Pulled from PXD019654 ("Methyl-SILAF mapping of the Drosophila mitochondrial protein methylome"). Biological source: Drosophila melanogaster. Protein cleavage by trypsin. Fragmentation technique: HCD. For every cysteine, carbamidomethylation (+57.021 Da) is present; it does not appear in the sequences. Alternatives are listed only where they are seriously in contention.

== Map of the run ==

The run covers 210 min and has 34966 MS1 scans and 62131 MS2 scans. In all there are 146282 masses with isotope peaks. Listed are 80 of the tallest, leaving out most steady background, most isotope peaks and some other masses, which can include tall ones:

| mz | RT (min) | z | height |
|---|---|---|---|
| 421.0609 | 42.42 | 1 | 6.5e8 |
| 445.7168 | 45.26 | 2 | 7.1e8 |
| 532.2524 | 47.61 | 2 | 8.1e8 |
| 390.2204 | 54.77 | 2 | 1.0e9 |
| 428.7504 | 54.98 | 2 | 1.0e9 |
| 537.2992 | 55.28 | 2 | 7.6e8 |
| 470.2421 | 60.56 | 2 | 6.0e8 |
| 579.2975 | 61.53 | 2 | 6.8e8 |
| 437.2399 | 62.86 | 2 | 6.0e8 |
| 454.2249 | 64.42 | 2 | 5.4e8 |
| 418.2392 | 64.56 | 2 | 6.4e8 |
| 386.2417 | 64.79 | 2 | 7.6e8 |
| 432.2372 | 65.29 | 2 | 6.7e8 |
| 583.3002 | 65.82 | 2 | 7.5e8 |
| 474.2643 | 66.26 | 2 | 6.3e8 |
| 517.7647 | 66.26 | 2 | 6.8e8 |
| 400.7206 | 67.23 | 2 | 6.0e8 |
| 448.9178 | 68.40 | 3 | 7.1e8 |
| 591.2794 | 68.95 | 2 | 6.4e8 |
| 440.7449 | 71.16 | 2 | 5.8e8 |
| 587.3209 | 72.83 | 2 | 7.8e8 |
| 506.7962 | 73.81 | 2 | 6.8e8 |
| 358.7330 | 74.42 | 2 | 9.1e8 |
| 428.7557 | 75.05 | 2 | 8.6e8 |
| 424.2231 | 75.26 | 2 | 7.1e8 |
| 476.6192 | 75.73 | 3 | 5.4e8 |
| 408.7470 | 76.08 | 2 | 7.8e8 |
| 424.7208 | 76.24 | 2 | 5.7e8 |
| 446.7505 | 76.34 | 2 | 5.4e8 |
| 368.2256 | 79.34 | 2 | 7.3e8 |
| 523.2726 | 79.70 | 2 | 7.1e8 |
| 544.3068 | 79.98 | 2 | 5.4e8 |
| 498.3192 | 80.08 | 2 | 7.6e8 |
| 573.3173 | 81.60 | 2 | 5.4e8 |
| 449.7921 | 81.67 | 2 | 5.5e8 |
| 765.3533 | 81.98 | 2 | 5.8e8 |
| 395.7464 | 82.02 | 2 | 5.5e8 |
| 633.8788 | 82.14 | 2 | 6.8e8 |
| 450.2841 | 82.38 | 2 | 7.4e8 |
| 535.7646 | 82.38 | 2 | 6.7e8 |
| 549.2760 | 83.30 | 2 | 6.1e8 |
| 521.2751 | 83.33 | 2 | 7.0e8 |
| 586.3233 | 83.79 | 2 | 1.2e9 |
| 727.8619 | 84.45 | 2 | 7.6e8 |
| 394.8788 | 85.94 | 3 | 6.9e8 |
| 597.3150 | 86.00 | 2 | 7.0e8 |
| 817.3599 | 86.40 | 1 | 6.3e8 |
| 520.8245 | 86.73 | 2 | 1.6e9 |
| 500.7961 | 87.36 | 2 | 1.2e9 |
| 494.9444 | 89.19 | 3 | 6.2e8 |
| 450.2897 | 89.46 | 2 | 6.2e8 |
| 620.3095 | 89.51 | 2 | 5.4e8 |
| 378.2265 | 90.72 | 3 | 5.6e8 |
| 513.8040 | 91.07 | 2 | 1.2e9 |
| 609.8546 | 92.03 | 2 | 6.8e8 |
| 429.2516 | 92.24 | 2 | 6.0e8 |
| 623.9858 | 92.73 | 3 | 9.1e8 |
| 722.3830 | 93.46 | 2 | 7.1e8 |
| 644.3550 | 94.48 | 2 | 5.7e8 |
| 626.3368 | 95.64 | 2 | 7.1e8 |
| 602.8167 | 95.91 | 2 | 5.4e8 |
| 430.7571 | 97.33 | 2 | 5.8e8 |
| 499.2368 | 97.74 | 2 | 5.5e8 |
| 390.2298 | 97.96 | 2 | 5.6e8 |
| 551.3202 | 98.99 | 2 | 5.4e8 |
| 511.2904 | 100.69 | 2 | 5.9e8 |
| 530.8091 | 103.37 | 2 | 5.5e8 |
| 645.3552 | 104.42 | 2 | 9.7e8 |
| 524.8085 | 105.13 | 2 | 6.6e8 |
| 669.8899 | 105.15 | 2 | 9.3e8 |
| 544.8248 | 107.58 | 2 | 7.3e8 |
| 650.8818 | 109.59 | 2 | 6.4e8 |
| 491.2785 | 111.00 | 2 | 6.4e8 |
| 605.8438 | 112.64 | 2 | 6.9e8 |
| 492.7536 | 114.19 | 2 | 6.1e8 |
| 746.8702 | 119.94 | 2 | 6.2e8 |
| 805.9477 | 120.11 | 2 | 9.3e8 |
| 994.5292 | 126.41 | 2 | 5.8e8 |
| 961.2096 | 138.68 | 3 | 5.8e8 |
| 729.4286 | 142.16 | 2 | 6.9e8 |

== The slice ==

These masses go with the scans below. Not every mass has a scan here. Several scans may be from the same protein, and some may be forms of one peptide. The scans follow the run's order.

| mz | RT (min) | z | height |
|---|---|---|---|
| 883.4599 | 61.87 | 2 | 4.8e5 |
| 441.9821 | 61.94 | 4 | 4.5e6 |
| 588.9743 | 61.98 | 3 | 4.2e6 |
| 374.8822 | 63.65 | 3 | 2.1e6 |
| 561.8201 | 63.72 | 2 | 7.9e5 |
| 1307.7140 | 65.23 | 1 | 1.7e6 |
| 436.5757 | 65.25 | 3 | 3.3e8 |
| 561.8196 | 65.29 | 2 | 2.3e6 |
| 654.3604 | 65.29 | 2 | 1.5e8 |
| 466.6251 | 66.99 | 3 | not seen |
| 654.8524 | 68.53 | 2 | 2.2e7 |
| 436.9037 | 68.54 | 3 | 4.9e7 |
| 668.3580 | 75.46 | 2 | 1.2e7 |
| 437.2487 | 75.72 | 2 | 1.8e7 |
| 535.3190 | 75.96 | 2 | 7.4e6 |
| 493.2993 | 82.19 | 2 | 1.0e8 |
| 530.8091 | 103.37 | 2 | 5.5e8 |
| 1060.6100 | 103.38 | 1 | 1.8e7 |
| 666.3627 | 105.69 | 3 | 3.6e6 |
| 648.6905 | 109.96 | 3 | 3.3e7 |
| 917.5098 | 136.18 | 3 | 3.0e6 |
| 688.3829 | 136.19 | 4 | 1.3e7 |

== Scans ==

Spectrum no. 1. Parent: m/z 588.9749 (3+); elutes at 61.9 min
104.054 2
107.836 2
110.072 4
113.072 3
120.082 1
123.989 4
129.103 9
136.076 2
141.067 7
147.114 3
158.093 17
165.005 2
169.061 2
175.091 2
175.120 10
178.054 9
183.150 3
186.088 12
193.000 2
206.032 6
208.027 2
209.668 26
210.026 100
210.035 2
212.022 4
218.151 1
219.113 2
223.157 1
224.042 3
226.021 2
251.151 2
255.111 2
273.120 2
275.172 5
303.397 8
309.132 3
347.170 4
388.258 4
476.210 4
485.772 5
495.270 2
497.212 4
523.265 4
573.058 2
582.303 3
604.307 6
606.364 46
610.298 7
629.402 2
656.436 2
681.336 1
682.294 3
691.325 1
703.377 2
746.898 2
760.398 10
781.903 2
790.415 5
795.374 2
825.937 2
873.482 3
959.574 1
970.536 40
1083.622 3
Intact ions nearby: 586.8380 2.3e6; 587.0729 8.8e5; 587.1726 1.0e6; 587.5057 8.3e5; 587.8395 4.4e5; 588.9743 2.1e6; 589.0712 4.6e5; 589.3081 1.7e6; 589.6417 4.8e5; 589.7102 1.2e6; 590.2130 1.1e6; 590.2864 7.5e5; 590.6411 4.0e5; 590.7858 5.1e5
Annotated peaks:
ion	m/z
y1 +R	175.12
y3 +GD	347.17
y4 +E	476.21
y5 +K	604.31
y6 +V	703.38
y7 +G	760.40
y8 +I	873.48
y9 +P	970.54
y9++	485.77
y10 +I	1083.62
y14++	746.90
y15++ +S	790.42
y16++ +A	825.94
b2 +NA	186.09
b3 +S	273.12
b7	682.29
b8 +I	795.37
y15-NH3++	781.90
b2-NH3	169.06
b3-H2O	255.11
a2	158.09
internal-GNH	309.13
immonium H	110.07
Peptide call: NASTGNHIPIGVKEGDR
Probability correct: 99%
From: 10 kDa heat shock protein, mitochondrial (Dmel\CG11267, Q9VU35)

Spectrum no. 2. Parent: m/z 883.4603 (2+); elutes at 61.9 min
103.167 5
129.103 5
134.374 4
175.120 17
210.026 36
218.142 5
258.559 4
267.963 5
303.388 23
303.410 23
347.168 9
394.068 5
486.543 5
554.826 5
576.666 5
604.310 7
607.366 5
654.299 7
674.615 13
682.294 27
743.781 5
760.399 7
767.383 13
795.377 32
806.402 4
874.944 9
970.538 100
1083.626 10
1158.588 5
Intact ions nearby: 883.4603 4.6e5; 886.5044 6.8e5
Annotated peaks:
ion	m/z
y1 +R	175.12
y3 +GD	347.17
y5 +KE	604.31
y7 +GV	760.40
y9 +PI	970.54
y10 +I	1083.63
b7	682.29
b8 +I	795.38
a7	654.30
a8	767.38
Peptide call: NASTGNHIPIGVKEGDR selected as M+1
Probability correct: 90%
From: 10 kDa heat shock protein, mitochondrial (Dmel\CG11267, Q9VU35)

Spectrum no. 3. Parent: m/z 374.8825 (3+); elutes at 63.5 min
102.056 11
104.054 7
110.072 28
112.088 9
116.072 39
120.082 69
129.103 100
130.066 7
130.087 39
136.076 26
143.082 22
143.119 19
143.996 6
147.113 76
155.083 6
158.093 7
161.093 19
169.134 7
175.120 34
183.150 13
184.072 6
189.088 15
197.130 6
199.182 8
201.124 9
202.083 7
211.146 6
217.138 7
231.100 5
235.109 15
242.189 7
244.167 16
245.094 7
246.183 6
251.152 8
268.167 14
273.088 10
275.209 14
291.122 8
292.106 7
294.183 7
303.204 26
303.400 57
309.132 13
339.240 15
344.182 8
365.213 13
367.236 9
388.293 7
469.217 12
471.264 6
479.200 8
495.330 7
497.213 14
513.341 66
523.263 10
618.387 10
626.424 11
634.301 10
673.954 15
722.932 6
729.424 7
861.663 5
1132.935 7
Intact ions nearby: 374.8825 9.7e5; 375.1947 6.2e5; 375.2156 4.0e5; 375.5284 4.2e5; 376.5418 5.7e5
Annotated peaks:
ion	m/z
y1 +K	147.11
y2 +V	246.18
y3 +G	303.20
y5 +PI	513.34
y6 +I	626.42
b2 +ST	189.09
b5 +GNH	497.21
y1-H2O	129.10
y1-NH3	130.09
b5-H2O	479.20
a2	161.09
a5	469.22
internal-PIG	268.17
internal-GNH	309.13
internal-PIGV	367.24
immonium H	110.07
Peptide call: STGNHIPIGVK
Probability correct: 99%
From: 10 kDa heat shock protein, mitochondrial (Dmel\CG11267, Q9VU35)

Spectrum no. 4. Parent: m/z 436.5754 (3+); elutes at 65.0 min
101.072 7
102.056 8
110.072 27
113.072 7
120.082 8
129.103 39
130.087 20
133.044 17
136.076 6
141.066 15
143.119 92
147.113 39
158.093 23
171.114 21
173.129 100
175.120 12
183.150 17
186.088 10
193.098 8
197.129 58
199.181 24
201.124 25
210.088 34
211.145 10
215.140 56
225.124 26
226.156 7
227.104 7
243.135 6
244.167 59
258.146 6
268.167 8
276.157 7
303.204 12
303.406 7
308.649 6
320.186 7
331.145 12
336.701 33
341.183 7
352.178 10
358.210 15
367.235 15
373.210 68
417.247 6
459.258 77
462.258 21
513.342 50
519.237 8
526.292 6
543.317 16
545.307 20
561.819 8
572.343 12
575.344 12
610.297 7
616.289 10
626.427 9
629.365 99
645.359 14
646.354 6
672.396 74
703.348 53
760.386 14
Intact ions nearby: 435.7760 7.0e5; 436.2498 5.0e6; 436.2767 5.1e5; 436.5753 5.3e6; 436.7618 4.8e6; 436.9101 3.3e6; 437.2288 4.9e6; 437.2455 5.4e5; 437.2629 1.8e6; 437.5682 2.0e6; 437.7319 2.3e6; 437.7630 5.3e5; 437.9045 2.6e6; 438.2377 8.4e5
Against scan 3, the neutral mass is about 185.08 Da heavier. Recurring here: scan 3's y1, y3, y5 and y6.
Annotated peaks:
ion	m/z
y1 +K	147.11
y3 +GV	303.20
y5 +PI	513.34
y6 +I	626.43
y11++	561.82
b2 +NA	186.09
y1-H2O	129.10
y1-NH3	130.09
a2	158.09
immonium H	110.07
Peptide call: NASTGNHIPIGVK
Probability correct: 90%
From: 10 kDa heat shock protein, mitochondrial (Dmel\CG11267, Q9VU35)

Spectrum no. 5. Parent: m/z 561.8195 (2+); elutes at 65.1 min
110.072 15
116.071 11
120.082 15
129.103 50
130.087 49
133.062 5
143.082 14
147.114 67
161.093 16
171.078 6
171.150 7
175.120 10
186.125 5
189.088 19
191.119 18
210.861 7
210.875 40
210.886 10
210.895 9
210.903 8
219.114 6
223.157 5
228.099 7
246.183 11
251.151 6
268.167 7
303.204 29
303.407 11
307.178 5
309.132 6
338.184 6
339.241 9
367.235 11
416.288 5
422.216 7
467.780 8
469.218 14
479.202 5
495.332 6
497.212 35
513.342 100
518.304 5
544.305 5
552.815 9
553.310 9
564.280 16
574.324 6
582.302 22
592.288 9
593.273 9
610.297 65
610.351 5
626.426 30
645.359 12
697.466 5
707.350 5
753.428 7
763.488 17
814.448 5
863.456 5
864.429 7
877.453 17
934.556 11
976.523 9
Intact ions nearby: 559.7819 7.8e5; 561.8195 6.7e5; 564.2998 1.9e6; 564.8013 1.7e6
The same neutral mass as scan 3, at another charge, but 2 min later. The peaks in common include scan 3's b2, b5, y1, y2, y3, y5 and y6.
Annotated peaks:
ion	m/z
y1 +K	147.11
y2 +V	246.18
y3 +G	303.20
y4 +I	416.29
y5 +P	513.34
y6 +I	626.43
y7 +H	763.49
y9 +GN	934.56
y9++	467.78
y10++ +T	518.30
b2 +ST	189.09
b5 +GNH	497.21
b6 +I	610.30
b7 +P	707.35
b9 +IG	877.45
b10 +V	976.52
y1-H2O	129.10
y1-NH3	130.09
b2-H2O	171.08
b3-H2O	228.10
b5-H2O	479.20
b6-H2O	592.29
b6-NH3	593.27
a2	161.09
a5	469.22
a6	582.30
precursor-H2O++	552.82
precursor-NH3++	553.31
internal-HI-CO	223.16
internal-HI	251.15
internal-PIG	268.17
internal-GNH	309.13
internal-PIGV	367.24
internal-GNHI	422.22
immonium H	110.07
Peptide call: STGNHIPIGVK
Probability correct: 99%
From: 10 kDa heat shock protein, mitochondrial (Dmel\CG11267, Q9VU35)

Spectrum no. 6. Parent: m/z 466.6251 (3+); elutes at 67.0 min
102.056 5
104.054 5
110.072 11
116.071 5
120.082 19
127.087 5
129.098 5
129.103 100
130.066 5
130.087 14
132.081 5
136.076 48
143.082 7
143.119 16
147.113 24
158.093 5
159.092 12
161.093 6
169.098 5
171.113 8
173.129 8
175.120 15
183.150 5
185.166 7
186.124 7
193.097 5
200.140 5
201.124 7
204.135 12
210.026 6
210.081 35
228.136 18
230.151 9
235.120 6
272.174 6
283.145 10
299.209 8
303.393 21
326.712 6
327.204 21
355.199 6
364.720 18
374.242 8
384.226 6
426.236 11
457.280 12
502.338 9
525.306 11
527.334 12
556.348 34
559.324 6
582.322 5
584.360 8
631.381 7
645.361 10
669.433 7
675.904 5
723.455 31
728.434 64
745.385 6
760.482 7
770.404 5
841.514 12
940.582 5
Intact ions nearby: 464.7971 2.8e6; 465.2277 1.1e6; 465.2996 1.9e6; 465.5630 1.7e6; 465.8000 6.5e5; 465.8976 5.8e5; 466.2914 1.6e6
Annotated peaks:
ion	m/z
y1 +K	147.11
y2 +G	204.14
y4 +AV	374.24
y5 +K	502.34
y6 +E	631.38
y7 +P	728.43
y7++	364.72
y8 +L	841.51
y9 +V	940.58
y10++ +I	527.33
y12++ +GG	584.36
b2 +TK	230.15
b5 +GGI	457.28
b6 +V	556.35
b7 +L	669.43
y1-H2O	129.10
y1-NH3	130.09
y2-H2O	186.12
internal-GGI	228.14
internal-KAV	299.21
internal-GGIV	327.20
internal-PEK	355.20
internal-PEKA	426.24
internal-PEKAV	525.31
immonium E	102.06
Peptide call: TKGGIVLPEKAVGK selected as M+1
Probability correct: 99%
From: 10 kDa heat shock protein, mitochondrial (Dmel\CG11267, Q9VU35)

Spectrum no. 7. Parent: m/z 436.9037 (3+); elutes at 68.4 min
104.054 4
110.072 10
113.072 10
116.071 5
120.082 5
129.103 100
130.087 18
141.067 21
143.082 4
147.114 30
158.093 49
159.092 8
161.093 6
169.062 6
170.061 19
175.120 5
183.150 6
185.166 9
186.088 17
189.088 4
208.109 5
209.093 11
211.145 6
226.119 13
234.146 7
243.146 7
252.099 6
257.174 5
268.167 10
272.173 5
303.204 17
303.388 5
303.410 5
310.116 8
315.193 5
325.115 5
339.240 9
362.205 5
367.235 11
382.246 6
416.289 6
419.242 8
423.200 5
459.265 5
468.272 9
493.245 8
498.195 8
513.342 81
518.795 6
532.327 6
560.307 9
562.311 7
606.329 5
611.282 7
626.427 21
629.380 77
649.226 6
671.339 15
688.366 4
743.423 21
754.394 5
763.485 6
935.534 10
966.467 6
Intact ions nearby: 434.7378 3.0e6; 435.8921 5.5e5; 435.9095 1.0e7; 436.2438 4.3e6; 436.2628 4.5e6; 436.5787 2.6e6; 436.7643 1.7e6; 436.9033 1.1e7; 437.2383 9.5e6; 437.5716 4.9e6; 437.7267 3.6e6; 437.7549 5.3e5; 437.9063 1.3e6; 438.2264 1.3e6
Relative to scan 4, this peptide measures about 0.98 Da heavier. The peaks in common include that scan's b2, y1, y3, y5 and y6. Shifted by that mass, divided by the ion's charge: scan 4's y11++ to 562.31.
Annotated peaks:
ion	m/z
y1 +K	147.11
y3 +GV	303.20
y4 +I	416.29
y5 +P	513.34
y5++	257.17
y6 +I	626.43
y7 +H	763.49
y7++	382.25
y9 +GN[Deamidated]	935.53
y9++	468.27
y10++ +T	518.80
y11++ +S	562.31
b2 +NA	186.09
y1-H2O	129.10
y1-NH3	130.09
b2-NH3	169.06
a2	158.09
internal-PIG	268.17
internal-GN[Deamidated]H	310.12
internal-PIGV	367.24
internal-GN[Deamidated]HI	423.20
immonium H	110.07
Peptide call: NASTGN[Deamidated]HIPIGVK
Probability correct: 95%
From: 10 kDa heat shock protein, mitochondrial (Dmel\CG11267, Q9VU35)

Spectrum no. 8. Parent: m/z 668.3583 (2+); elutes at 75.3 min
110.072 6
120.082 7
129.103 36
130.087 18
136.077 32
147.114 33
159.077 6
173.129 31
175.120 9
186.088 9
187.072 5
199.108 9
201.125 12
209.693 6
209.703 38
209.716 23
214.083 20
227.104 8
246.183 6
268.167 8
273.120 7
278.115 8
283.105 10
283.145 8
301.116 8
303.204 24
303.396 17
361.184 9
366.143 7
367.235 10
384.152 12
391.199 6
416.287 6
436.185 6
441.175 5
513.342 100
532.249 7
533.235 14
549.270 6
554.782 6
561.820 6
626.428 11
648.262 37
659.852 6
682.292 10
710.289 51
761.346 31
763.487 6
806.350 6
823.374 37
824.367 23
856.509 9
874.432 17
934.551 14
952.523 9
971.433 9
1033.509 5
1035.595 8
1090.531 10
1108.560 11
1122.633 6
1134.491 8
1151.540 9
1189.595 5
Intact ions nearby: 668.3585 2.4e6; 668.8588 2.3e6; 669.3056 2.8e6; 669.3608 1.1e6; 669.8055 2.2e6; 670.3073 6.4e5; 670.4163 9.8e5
Against scan 4, the neutral mass is about 28.00 Da heavier. Shared peaks include scan 4's y1, y3, y5, y6 and y11++. Moved by the same mass: scan 4's b2 to 214.08.
Annotated peaks:
ion	m/z
y1 +K	147.11
y2 +V	246.18
y3 +G	303.20
y4 +I	416.29
y5 +P	513.34
y6 +I	626.43
y7 +H	763.49
y9 +GN	934.55
y10 +T	1035.60
y11 +S	1122.63
y11++	561.82
b2 +[Formyl]-NA	214.08
b3 +S	301.12
b7	710.29
b8 +I	823.37
b10 +PI	1033.51
b11 +G	1090.53
b12 +V	1189.60
y1-H2O	129.10
y1-NH3	130.09
b3-H2O	283.11
b4-H2O	384.15
b5-H2O	441.18
b8-NH3	806.35
a2	186.09
a3	273.12
a7	682.29
internal-AS	159.08
internal-PIG	268.17
internal-PIGV	367.24
immonium H	110.07
Peptide call: [Formyl]-NASTGNHIPIGVK
Probability correct: 85%
From: 10 kDa heat shock protein, mitochondrial (Dmel\CG11267, Q9VU35)

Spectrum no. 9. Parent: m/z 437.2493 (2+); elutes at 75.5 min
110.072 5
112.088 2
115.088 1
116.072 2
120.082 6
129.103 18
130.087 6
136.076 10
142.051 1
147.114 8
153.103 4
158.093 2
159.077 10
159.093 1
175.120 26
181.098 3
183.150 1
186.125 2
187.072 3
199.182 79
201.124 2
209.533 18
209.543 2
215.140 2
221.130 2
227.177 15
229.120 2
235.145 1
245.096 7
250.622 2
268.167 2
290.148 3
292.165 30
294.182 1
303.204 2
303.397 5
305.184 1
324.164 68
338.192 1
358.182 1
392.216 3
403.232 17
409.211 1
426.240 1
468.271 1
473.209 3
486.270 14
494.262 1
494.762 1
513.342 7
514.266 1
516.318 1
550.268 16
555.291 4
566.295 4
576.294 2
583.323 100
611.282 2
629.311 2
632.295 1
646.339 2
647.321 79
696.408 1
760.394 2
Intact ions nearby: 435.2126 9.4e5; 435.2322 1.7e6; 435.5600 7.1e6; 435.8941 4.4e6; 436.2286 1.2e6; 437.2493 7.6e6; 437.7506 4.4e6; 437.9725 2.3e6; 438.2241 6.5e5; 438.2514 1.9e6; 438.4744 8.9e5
Annotated peaks:
ion	m/z
y1 +R	175.12
y2 +D	290.15
y3 +L	403.23
y4 +M[Oxidation]	550.27
y5 +P	647.32
y5++	324.16
b2 +II	227.18
y1-NH3	158.09
y4-CH4SO	486.27
y5-CH4SO	583.32
y5-H2O	629.31
y5-CH4SO++	292.17
y6-CH4SO	696.41
a2	199.18
internal-LD-CO	201.12
internal-LD	229.12
internal-PM[Oxidation]	245.10
internal-IPM[Oxidation]	358.18
internal-PM[Oxidation]LD	473.21
immonium R-NH3	112.09
Peptide call: IIPM[Oxidation]LDR
Probability correct: 99%
From: 10 kDa heat shock protein, mitochondrial (Dmel\CG11267, Q9VU35)

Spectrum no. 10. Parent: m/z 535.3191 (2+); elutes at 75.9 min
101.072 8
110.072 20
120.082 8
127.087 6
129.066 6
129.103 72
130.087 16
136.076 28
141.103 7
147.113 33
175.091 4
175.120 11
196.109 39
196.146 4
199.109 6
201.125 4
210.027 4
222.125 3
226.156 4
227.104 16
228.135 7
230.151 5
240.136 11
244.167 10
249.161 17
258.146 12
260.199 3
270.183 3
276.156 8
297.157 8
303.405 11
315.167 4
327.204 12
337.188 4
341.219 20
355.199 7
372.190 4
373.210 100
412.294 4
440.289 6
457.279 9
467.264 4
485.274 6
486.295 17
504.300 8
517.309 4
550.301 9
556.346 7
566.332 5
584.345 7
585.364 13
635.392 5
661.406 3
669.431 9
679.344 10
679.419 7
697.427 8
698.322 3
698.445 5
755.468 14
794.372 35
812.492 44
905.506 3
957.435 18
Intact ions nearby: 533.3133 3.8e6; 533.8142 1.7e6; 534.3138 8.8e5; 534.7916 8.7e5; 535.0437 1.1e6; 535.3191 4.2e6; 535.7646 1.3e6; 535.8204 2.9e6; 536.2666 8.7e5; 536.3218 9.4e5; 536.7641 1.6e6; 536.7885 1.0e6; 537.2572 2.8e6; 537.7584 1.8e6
Annotated peaks:
ion	m/z
y1 +K	147.11
y2 +E	276.16
y3 +P	373.21
y4 +L	486.30
y5 +V	585.36
y6 +I	698.45
y7 +G	755.47
y8 +G	812.49
b2 +[Formyl]-TK	258.15
b3 +G	315.17
b4 +G	372.19
b5 +I	485.27
b6 +V	584.35
b7 +L	697.43
y1-H2O	129.10
y1-NH3	130.09
y3-H2O	355.20
b2-H2O	240.14
b3-H2O	297.16
b5-H2O	467.26
b6-H2O	566.33
b7-H2O	679.42
b9-H2O	905.51
a2	230.15
a5	457.28
a6	556.35
a7	669.43
internal-PE-CO	199.11
internal-PE	227.10
internal-GGI	228.14
internal-GIV	270.18
internal-GGIV	327.20
Peptide call: [Formyl]-TKGGIVLPEK
Probability correct: 90%
From: 10 kDa heat shock protein, mitochondrial (Dmel\CG11267, Q9VU35)

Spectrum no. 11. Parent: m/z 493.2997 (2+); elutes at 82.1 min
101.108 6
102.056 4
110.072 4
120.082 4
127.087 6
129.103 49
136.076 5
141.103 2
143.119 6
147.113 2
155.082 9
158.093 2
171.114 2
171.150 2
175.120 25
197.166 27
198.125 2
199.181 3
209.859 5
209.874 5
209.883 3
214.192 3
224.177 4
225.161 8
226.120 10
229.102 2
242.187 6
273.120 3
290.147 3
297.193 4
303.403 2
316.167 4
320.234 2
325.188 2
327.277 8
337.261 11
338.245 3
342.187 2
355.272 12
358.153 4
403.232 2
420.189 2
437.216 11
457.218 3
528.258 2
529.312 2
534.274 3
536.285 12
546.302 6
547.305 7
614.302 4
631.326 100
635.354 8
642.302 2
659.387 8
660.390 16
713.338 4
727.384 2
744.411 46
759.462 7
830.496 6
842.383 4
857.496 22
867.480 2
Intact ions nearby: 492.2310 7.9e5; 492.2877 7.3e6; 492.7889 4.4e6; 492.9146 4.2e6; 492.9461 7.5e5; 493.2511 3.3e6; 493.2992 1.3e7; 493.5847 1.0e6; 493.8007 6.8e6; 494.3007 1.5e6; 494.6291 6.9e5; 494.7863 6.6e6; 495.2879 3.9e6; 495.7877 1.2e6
Compared with scan 9, the neutral mass is about 112.10 Da heavier. Recurring here: scan 9's y1, y2 and y3.
Annotated peaks:
ion	m/z
y1 +R	175.12
y2 +D	290.15
y3 +L	403.23
y4 +M	534.27
y5 +P	631.33
y5++	316.17
y6 +I	744.41
y7 +I	857.50
b2 +KI	242.19
b3 +I	355.27
y1-NH3	158.09
y2-NH3	273.12
y5-NH3	614.30
y6-NH3	727.38
b2-H2O	224.18
b2-NH3	225.16
b3-H2O	337.26
b3-NH3	338.25
a1	101.11
a2	214.19
a3	327.28
internal-PM	229.10
internal-IPM	342.19
Peptide call: KIIPMLDR
Probability correct: 99%
From: 10 kDa heat shock protein, mitochondrial (Dmel\CG11267, Q9VU35)
Probably co-isolated: YGHVANAEVVFDR (3+, m/z 492.91): b3 358.15, y3 437.22, b4 457.22, b5 528.26, y4 536.29, y5 635.35, b6 642.30, b7 713.34, b8 842.38

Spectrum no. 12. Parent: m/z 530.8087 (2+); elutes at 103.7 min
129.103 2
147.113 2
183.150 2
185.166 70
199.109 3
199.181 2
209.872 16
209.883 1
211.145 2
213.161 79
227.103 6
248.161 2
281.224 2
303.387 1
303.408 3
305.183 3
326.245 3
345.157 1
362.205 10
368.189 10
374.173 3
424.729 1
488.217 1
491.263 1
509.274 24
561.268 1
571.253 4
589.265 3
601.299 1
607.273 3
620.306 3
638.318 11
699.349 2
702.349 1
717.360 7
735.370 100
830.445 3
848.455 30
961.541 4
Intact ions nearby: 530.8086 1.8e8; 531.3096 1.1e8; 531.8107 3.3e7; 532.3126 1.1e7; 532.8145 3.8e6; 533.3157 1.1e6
Annotated peaks:
ion	m/z
y1 +K	147.11
y2 +T	248.16
y3 +G	305.18
y4 +G	362.21
y5 +F	509.27
y6 +E	638.32
y7 +P	735.37
y7++	368.19
y8 +L	848.46
y8++	424.73
y9 +L	961.54
b2 +VL	213.16
b3 +L	326.25
y1-H2O	129.10
y5-H2O	491.26
y6-H2O	620.31
y7-H2O	717.36
y8-H2O	830.45
a2	185.17
internal-LP-CO	183.15
internal-PE-CO	199.11
internal-LP	211.15
internal-PE	227.10
internal-PEF	374.17
internal-PEFGG	488.22
internal-PEFGGT	589.27
Peptide call: VLLPEFGGTK
Probability correct: 99%
From: 10 kDa heat shock protein, mitochondrial (Dmel\CG11267, Q9VU35)

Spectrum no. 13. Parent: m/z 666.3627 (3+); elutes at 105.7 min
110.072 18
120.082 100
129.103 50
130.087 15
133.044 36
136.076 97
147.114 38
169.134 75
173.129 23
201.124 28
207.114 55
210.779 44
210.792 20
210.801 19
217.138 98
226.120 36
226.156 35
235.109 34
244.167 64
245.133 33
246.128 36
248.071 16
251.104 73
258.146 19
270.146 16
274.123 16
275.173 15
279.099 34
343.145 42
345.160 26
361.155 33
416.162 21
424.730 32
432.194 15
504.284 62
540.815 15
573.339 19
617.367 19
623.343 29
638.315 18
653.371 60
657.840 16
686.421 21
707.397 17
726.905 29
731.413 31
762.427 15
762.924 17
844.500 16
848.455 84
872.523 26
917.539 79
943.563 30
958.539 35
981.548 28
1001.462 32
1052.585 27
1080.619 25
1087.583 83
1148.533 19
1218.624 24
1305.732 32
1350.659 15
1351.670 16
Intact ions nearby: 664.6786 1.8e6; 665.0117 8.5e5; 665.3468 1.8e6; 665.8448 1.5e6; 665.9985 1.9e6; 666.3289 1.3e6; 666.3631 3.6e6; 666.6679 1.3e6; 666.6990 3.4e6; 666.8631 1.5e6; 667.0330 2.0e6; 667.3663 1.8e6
Annotated peaks:
ion	m/z
y1 +K	147.11
y2 +Q	275.17
y5 +AQV	573.34
y6 +L	686.42
y8 +SV	872.52
y9 +A	943.56
y10 +H	1080.62
y10++	540.82
y12 +PQ	1305.73
y12++	653.37
y13++ +F	726.91
y14++ +A	762.43
b2 +LS	201.12
b3 +C	361.16
y1-H2O	129.10
y1-NH3	130.09
y2-NH3	258.15
b3-H2O	343.15
a2	173.13
internal-CLA	345.16
internal-SCLA	432.19
immonium H	110.07
immonium F	120.08
immonium C(cam)	133.04
y14++ 13C	762.92
Peptide call: LSCLAFPQHASVLAQVQK
Probability correct: 99%
From: Migration and invasion enhancer 1 (CG15456-RA, B7FNM1)

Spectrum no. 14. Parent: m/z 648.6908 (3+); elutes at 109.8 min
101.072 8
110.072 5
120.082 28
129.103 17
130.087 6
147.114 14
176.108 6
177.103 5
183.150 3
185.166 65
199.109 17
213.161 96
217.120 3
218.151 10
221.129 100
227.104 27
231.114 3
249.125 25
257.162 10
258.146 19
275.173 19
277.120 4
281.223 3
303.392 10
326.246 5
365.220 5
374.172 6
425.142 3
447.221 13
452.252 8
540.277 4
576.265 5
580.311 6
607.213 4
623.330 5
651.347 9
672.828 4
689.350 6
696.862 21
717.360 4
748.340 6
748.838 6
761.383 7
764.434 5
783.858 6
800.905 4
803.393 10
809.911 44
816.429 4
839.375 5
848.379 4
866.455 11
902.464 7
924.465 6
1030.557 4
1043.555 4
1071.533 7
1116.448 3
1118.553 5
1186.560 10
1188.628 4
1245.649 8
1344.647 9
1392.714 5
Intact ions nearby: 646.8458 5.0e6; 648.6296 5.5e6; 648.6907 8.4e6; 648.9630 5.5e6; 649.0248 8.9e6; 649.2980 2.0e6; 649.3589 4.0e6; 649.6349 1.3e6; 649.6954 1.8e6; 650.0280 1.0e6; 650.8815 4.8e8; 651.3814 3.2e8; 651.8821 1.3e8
Against scan 12, this peptide measures about 883.45 Da heavier. Recurring here: scan 12's b2, b3 and y1. Moved by the same mass, divided by the ion's charge: that scan's y3 to 1188.63 (y11 here), y4 to 1245.65 (y12 here), y5 to 1392.71 (y13 here), y7++ to 809.91 (y15++ here), y8++ to 866.46 (y16++ here).
Annotated peaks:
ion	m/z
y1 +K	147.11
y2 +Q	275.17
y4 +GD	447.22
y5 +E	576.27
y6 +L	689.35
y7 +N	803.39
y8 +V	902.46
y9 +K	1030.56
y11 +GT	1188.63
y12 +G	1245.65
y12++	623.33
y13 +F	1392.71
y13++	696.86
y14++ +E	761.38
y15++ +P	809.91
y15+++	540.28
y16++ +L	866.46
b2 +VL	213.16
b3 +L	326.25
y1-H2O	129.10
y1-NH3	130.09
y2-H2O	257.16
y2-NH3	258.15
y15-H2O++	800.91
a2	185.17
internal-PE-CO	199.11
internal-PE	227.10
internal-EF	277.12
internal-PEF	374.17
immonium Q	101.07
immonium F	120.08
Peptide call: VLLPEFGGTKVNLEGDQK
Probability correct: 99%
From: 10 kDa heat shock protein, mitochondrial (Dmel\CG11267, Q9VU35)
Probably co-isolated: TFEADGHDFCLAQSFAK (3+, m/z 648.63): y2 218.15, b2 249.13, y3 365.22, y4 452.25, y5 580.31, y6 651.35, y7 764.43, y8 924.47, y9 1071.53, y10 1186.56

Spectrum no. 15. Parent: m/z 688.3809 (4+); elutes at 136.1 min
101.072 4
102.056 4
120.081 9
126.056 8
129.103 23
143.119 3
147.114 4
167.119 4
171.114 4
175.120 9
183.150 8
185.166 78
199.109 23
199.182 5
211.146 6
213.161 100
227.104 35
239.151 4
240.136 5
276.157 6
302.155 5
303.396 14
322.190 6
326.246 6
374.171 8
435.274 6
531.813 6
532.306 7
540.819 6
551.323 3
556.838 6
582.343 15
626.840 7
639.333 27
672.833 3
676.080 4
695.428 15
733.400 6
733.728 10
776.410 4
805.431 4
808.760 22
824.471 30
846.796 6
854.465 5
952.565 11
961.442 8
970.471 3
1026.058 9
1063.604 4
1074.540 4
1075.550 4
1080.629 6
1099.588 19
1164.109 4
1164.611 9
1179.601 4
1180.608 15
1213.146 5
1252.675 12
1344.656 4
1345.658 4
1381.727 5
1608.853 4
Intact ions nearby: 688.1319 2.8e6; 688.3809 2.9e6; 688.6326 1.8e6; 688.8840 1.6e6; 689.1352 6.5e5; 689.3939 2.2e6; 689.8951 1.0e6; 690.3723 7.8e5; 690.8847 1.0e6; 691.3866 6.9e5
Annotated peaks:
ion	m/z
y1 +R	175.12
y2 +F	322.19
y3 +L	435.27
y4 +F	582.34
y5 +L	695.43
y6 +E	824.47
y7 +K	952.57
y8 +Q	1080.63
y8++	540.82
y10 +GD	1252.68
y10++	626.84
y11 +E	1381.73
y13 +NL	1608.85
y14++ +V	854.47
y18++	1026.06
y19++ +F	1099.59
y19+++	733.40
y20++ +E	1164.11
y20+++	776.41
y21+++ +P	808.76
b2 +VL	213.16
b3 +L	326.25
y8-NH3	1063.60
y8-H2O++	531.81
y8-NH3++	532.31
a2	185.17
internal-LP-CO	183.15
internal-PE-CO	199.11
internal-LP	211.15
internal-PE	227.10
internal-PEF	374.17
immonium Q	101.07
immonium E	102.06
immonium F	120.08
y19+++ 13C	733.73
y20++ 13C	1164.61
Peptide call: VLLPEFGGTKVNLEGDQKELFLFR selected as M+1
Probability correct: 99%
From: 10 kDa heat shock protein, mitochondrial (Dmel\CG11267, Q9VU35)

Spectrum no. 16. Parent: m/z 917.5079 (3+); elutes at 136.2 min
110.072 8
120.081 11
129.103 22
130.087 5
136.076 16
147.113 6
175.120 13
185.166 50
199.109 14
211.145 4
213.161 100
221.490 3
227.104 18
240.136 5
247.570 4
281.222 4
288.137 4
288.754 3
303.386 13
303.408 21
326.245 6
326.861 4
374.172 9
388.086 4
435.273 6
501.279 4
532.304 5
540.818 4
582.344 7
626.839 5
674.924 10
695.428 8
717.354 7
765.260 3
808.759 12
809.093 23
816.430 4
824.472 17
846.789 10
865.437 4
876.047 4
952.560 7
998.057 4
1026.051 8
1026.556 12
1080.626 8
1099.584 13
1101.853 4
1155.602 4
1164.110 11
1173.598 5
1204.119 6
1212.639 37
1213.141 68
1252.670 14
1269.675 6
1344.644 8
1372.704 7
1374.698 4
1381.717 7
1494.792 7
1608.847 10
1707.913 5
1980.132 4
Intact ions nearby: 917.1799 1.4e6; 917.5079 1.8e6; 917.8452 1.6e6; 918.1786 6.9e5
Annotated peaks:
ion	m/z
y1 +R	175.12
y3 +LF	435.27
y4 +F	582.34
y5 +L	695.43
y6 +E	824.47
y7 +K	952.56
y8 +Q	1080.63
y8++	540.82
y10 +GD	1252.67
y10++	626.84
y11 +E	1381.72
y12 +L	1494.79
y13 +N	1608.85
y14 +V	1707.91
y18++	1026.05
y19++ +F	1099.58
y20++ +E	1164.11
y21++ +P	1212.64
y21+++	808.76
b2 +VL	213.16
b3 +L	326.25
y8-NH3++	532.30
y20-NH3++	1155.60
y21-NH3++	1204.12
a2	185.17
internal-PE-CO	199.11
internal-LP	211.15
internal-PE	227.10
internal-PEF	374.17
immonium F	120.08
y21+++ 13C	809.09
y18++ 13C	1026.56
y21++ 13C	1213.14
Peptide call: VLLPEFGGTKVNLEGDQKELFLFR selected as M+1
Probability correct: 99%
From: 10 kDa heat shock protein, mitochondrial (Dmel\CG11267, Q9VU35)

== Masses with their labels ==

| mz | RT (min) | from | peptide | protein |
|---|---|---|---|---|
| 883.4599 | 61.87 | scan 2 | NASTGNHIPIGVKEGDR selected as M+1 | 10 kDa heat shock protein, mitochondrial (Q9VU35) |
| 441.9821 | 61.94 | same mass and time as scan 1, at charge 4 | NASTGNHIPIGVKEGDR | 10 kDa heat shock protein, mitochondrial (Q9VU35) |
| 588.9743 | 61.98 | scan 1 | NASTGNHIPIGVKEGDR | 10 kDa heat shock protein, mitochondrial (Q9VU35) |
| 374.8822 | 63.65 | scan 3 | STGNHIPIGVK | 10 kDa heat shock protein, mitochondrial (Q9VU35) |
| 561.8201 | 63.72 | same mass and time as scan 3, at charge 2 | STGNHIPIGVK | 10 kDa heat shock protein, mitochondrial (Q9VU35) |
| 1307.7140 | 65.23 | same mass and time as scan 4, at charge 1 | NASTGNHIPIGVK | 10 kDa heat shock protein, mitochondrial (Q9VU35) |
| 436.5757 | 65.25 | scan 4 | NASTGNHIPIGVK | 10 kDa heat shock protein, mitochondrial (Q9VU35) |
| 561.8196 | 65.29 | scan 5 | STGNHIPIGVK | 10 kDa heat shock protein, mitochondrial (Q9VU35) |
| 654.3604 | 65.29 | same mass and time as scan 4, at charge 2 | NASTGNHIPIGVK | 10 kDa heat shock protein, mitochondrial (Q9VU35) |
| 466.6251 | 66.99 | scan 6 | TKGGIVLPEKAVGK selected as M+1 | 10 kDa heat shock protein, mitochondrial (Q9VU35) |
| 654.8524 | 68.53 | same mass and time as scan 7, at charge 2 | NASTGN[Deamidated]HIPIGVK | 10 kDa heat shock protein, mitochondrial (Q9VU35) |
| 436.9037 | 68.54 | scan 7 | NASTGN[Deamidated]HIPIGVK | 10 kDa heat shock protein, mitochondrial (Q9VU35) |
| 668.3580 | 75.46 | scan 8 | [Formyl]-NASTGNHIPIGVK | 10 kDa heat shock protein, mitochondrial (Q9VU35) |
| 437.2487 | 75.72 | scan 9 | IIPM[Oxidation]LDR | 10 kDa heat shock protein, mitochondrial (Q9VU35) |
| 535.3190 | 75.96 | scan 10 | [Formyl]-TKGGIVLPEK | 10 kDa heat shock protein, mitochondrial (Q9VU35) |
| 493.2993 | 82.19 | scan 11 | KIIPMLDR | 10 kDa heat shock protein, mitochondrial (Q9VU35) |
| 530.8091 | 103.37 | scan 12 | VLLPEFGGTK | 10 kDa heat shock protein, mitochondrial (Q9VU35) |
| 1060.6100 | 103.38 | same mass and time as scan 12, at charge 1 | VLLPEFGGTK | 10 kDa heat shock protein, mitochondrial (Q9VU35) |
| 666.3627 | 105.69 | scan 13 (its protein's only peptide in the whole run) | LSCLAFPQHASVLAQVQK | Migration and invasion enhancer 1 (B7FNM1) (rests on one peptide) |
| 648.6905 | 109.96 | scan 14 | VLLPEFGGTKVNLEGDQK | 10 kDa heat shock protein, mitochondrial (Q9VU35) |
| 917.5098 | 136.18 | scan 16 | VLLPEFGGTKVNLEGDQKELFLFR selected as M+1 | 10 kDa heat shock protein, mitochondrial (Q9VU35) |
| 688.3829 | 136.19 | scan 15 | VLLPEFGGTKVNLEGDQKELFLFR selected as M+1 | 10 kDa heat shock protein, mitochondrial (Q9VU35) |

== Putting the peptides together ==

- Scans 1, 2, 3, 4, 5, 6, 7, 8, 9, 10, 11, 12, 14, 15 and 16: 10 peptides of 10 kDa heat shock protein, mitochondrial (Dmel\CG11267, Q9VU35). These scans cover residues 7-14, 26-39 and 54-94 of its 103 residues.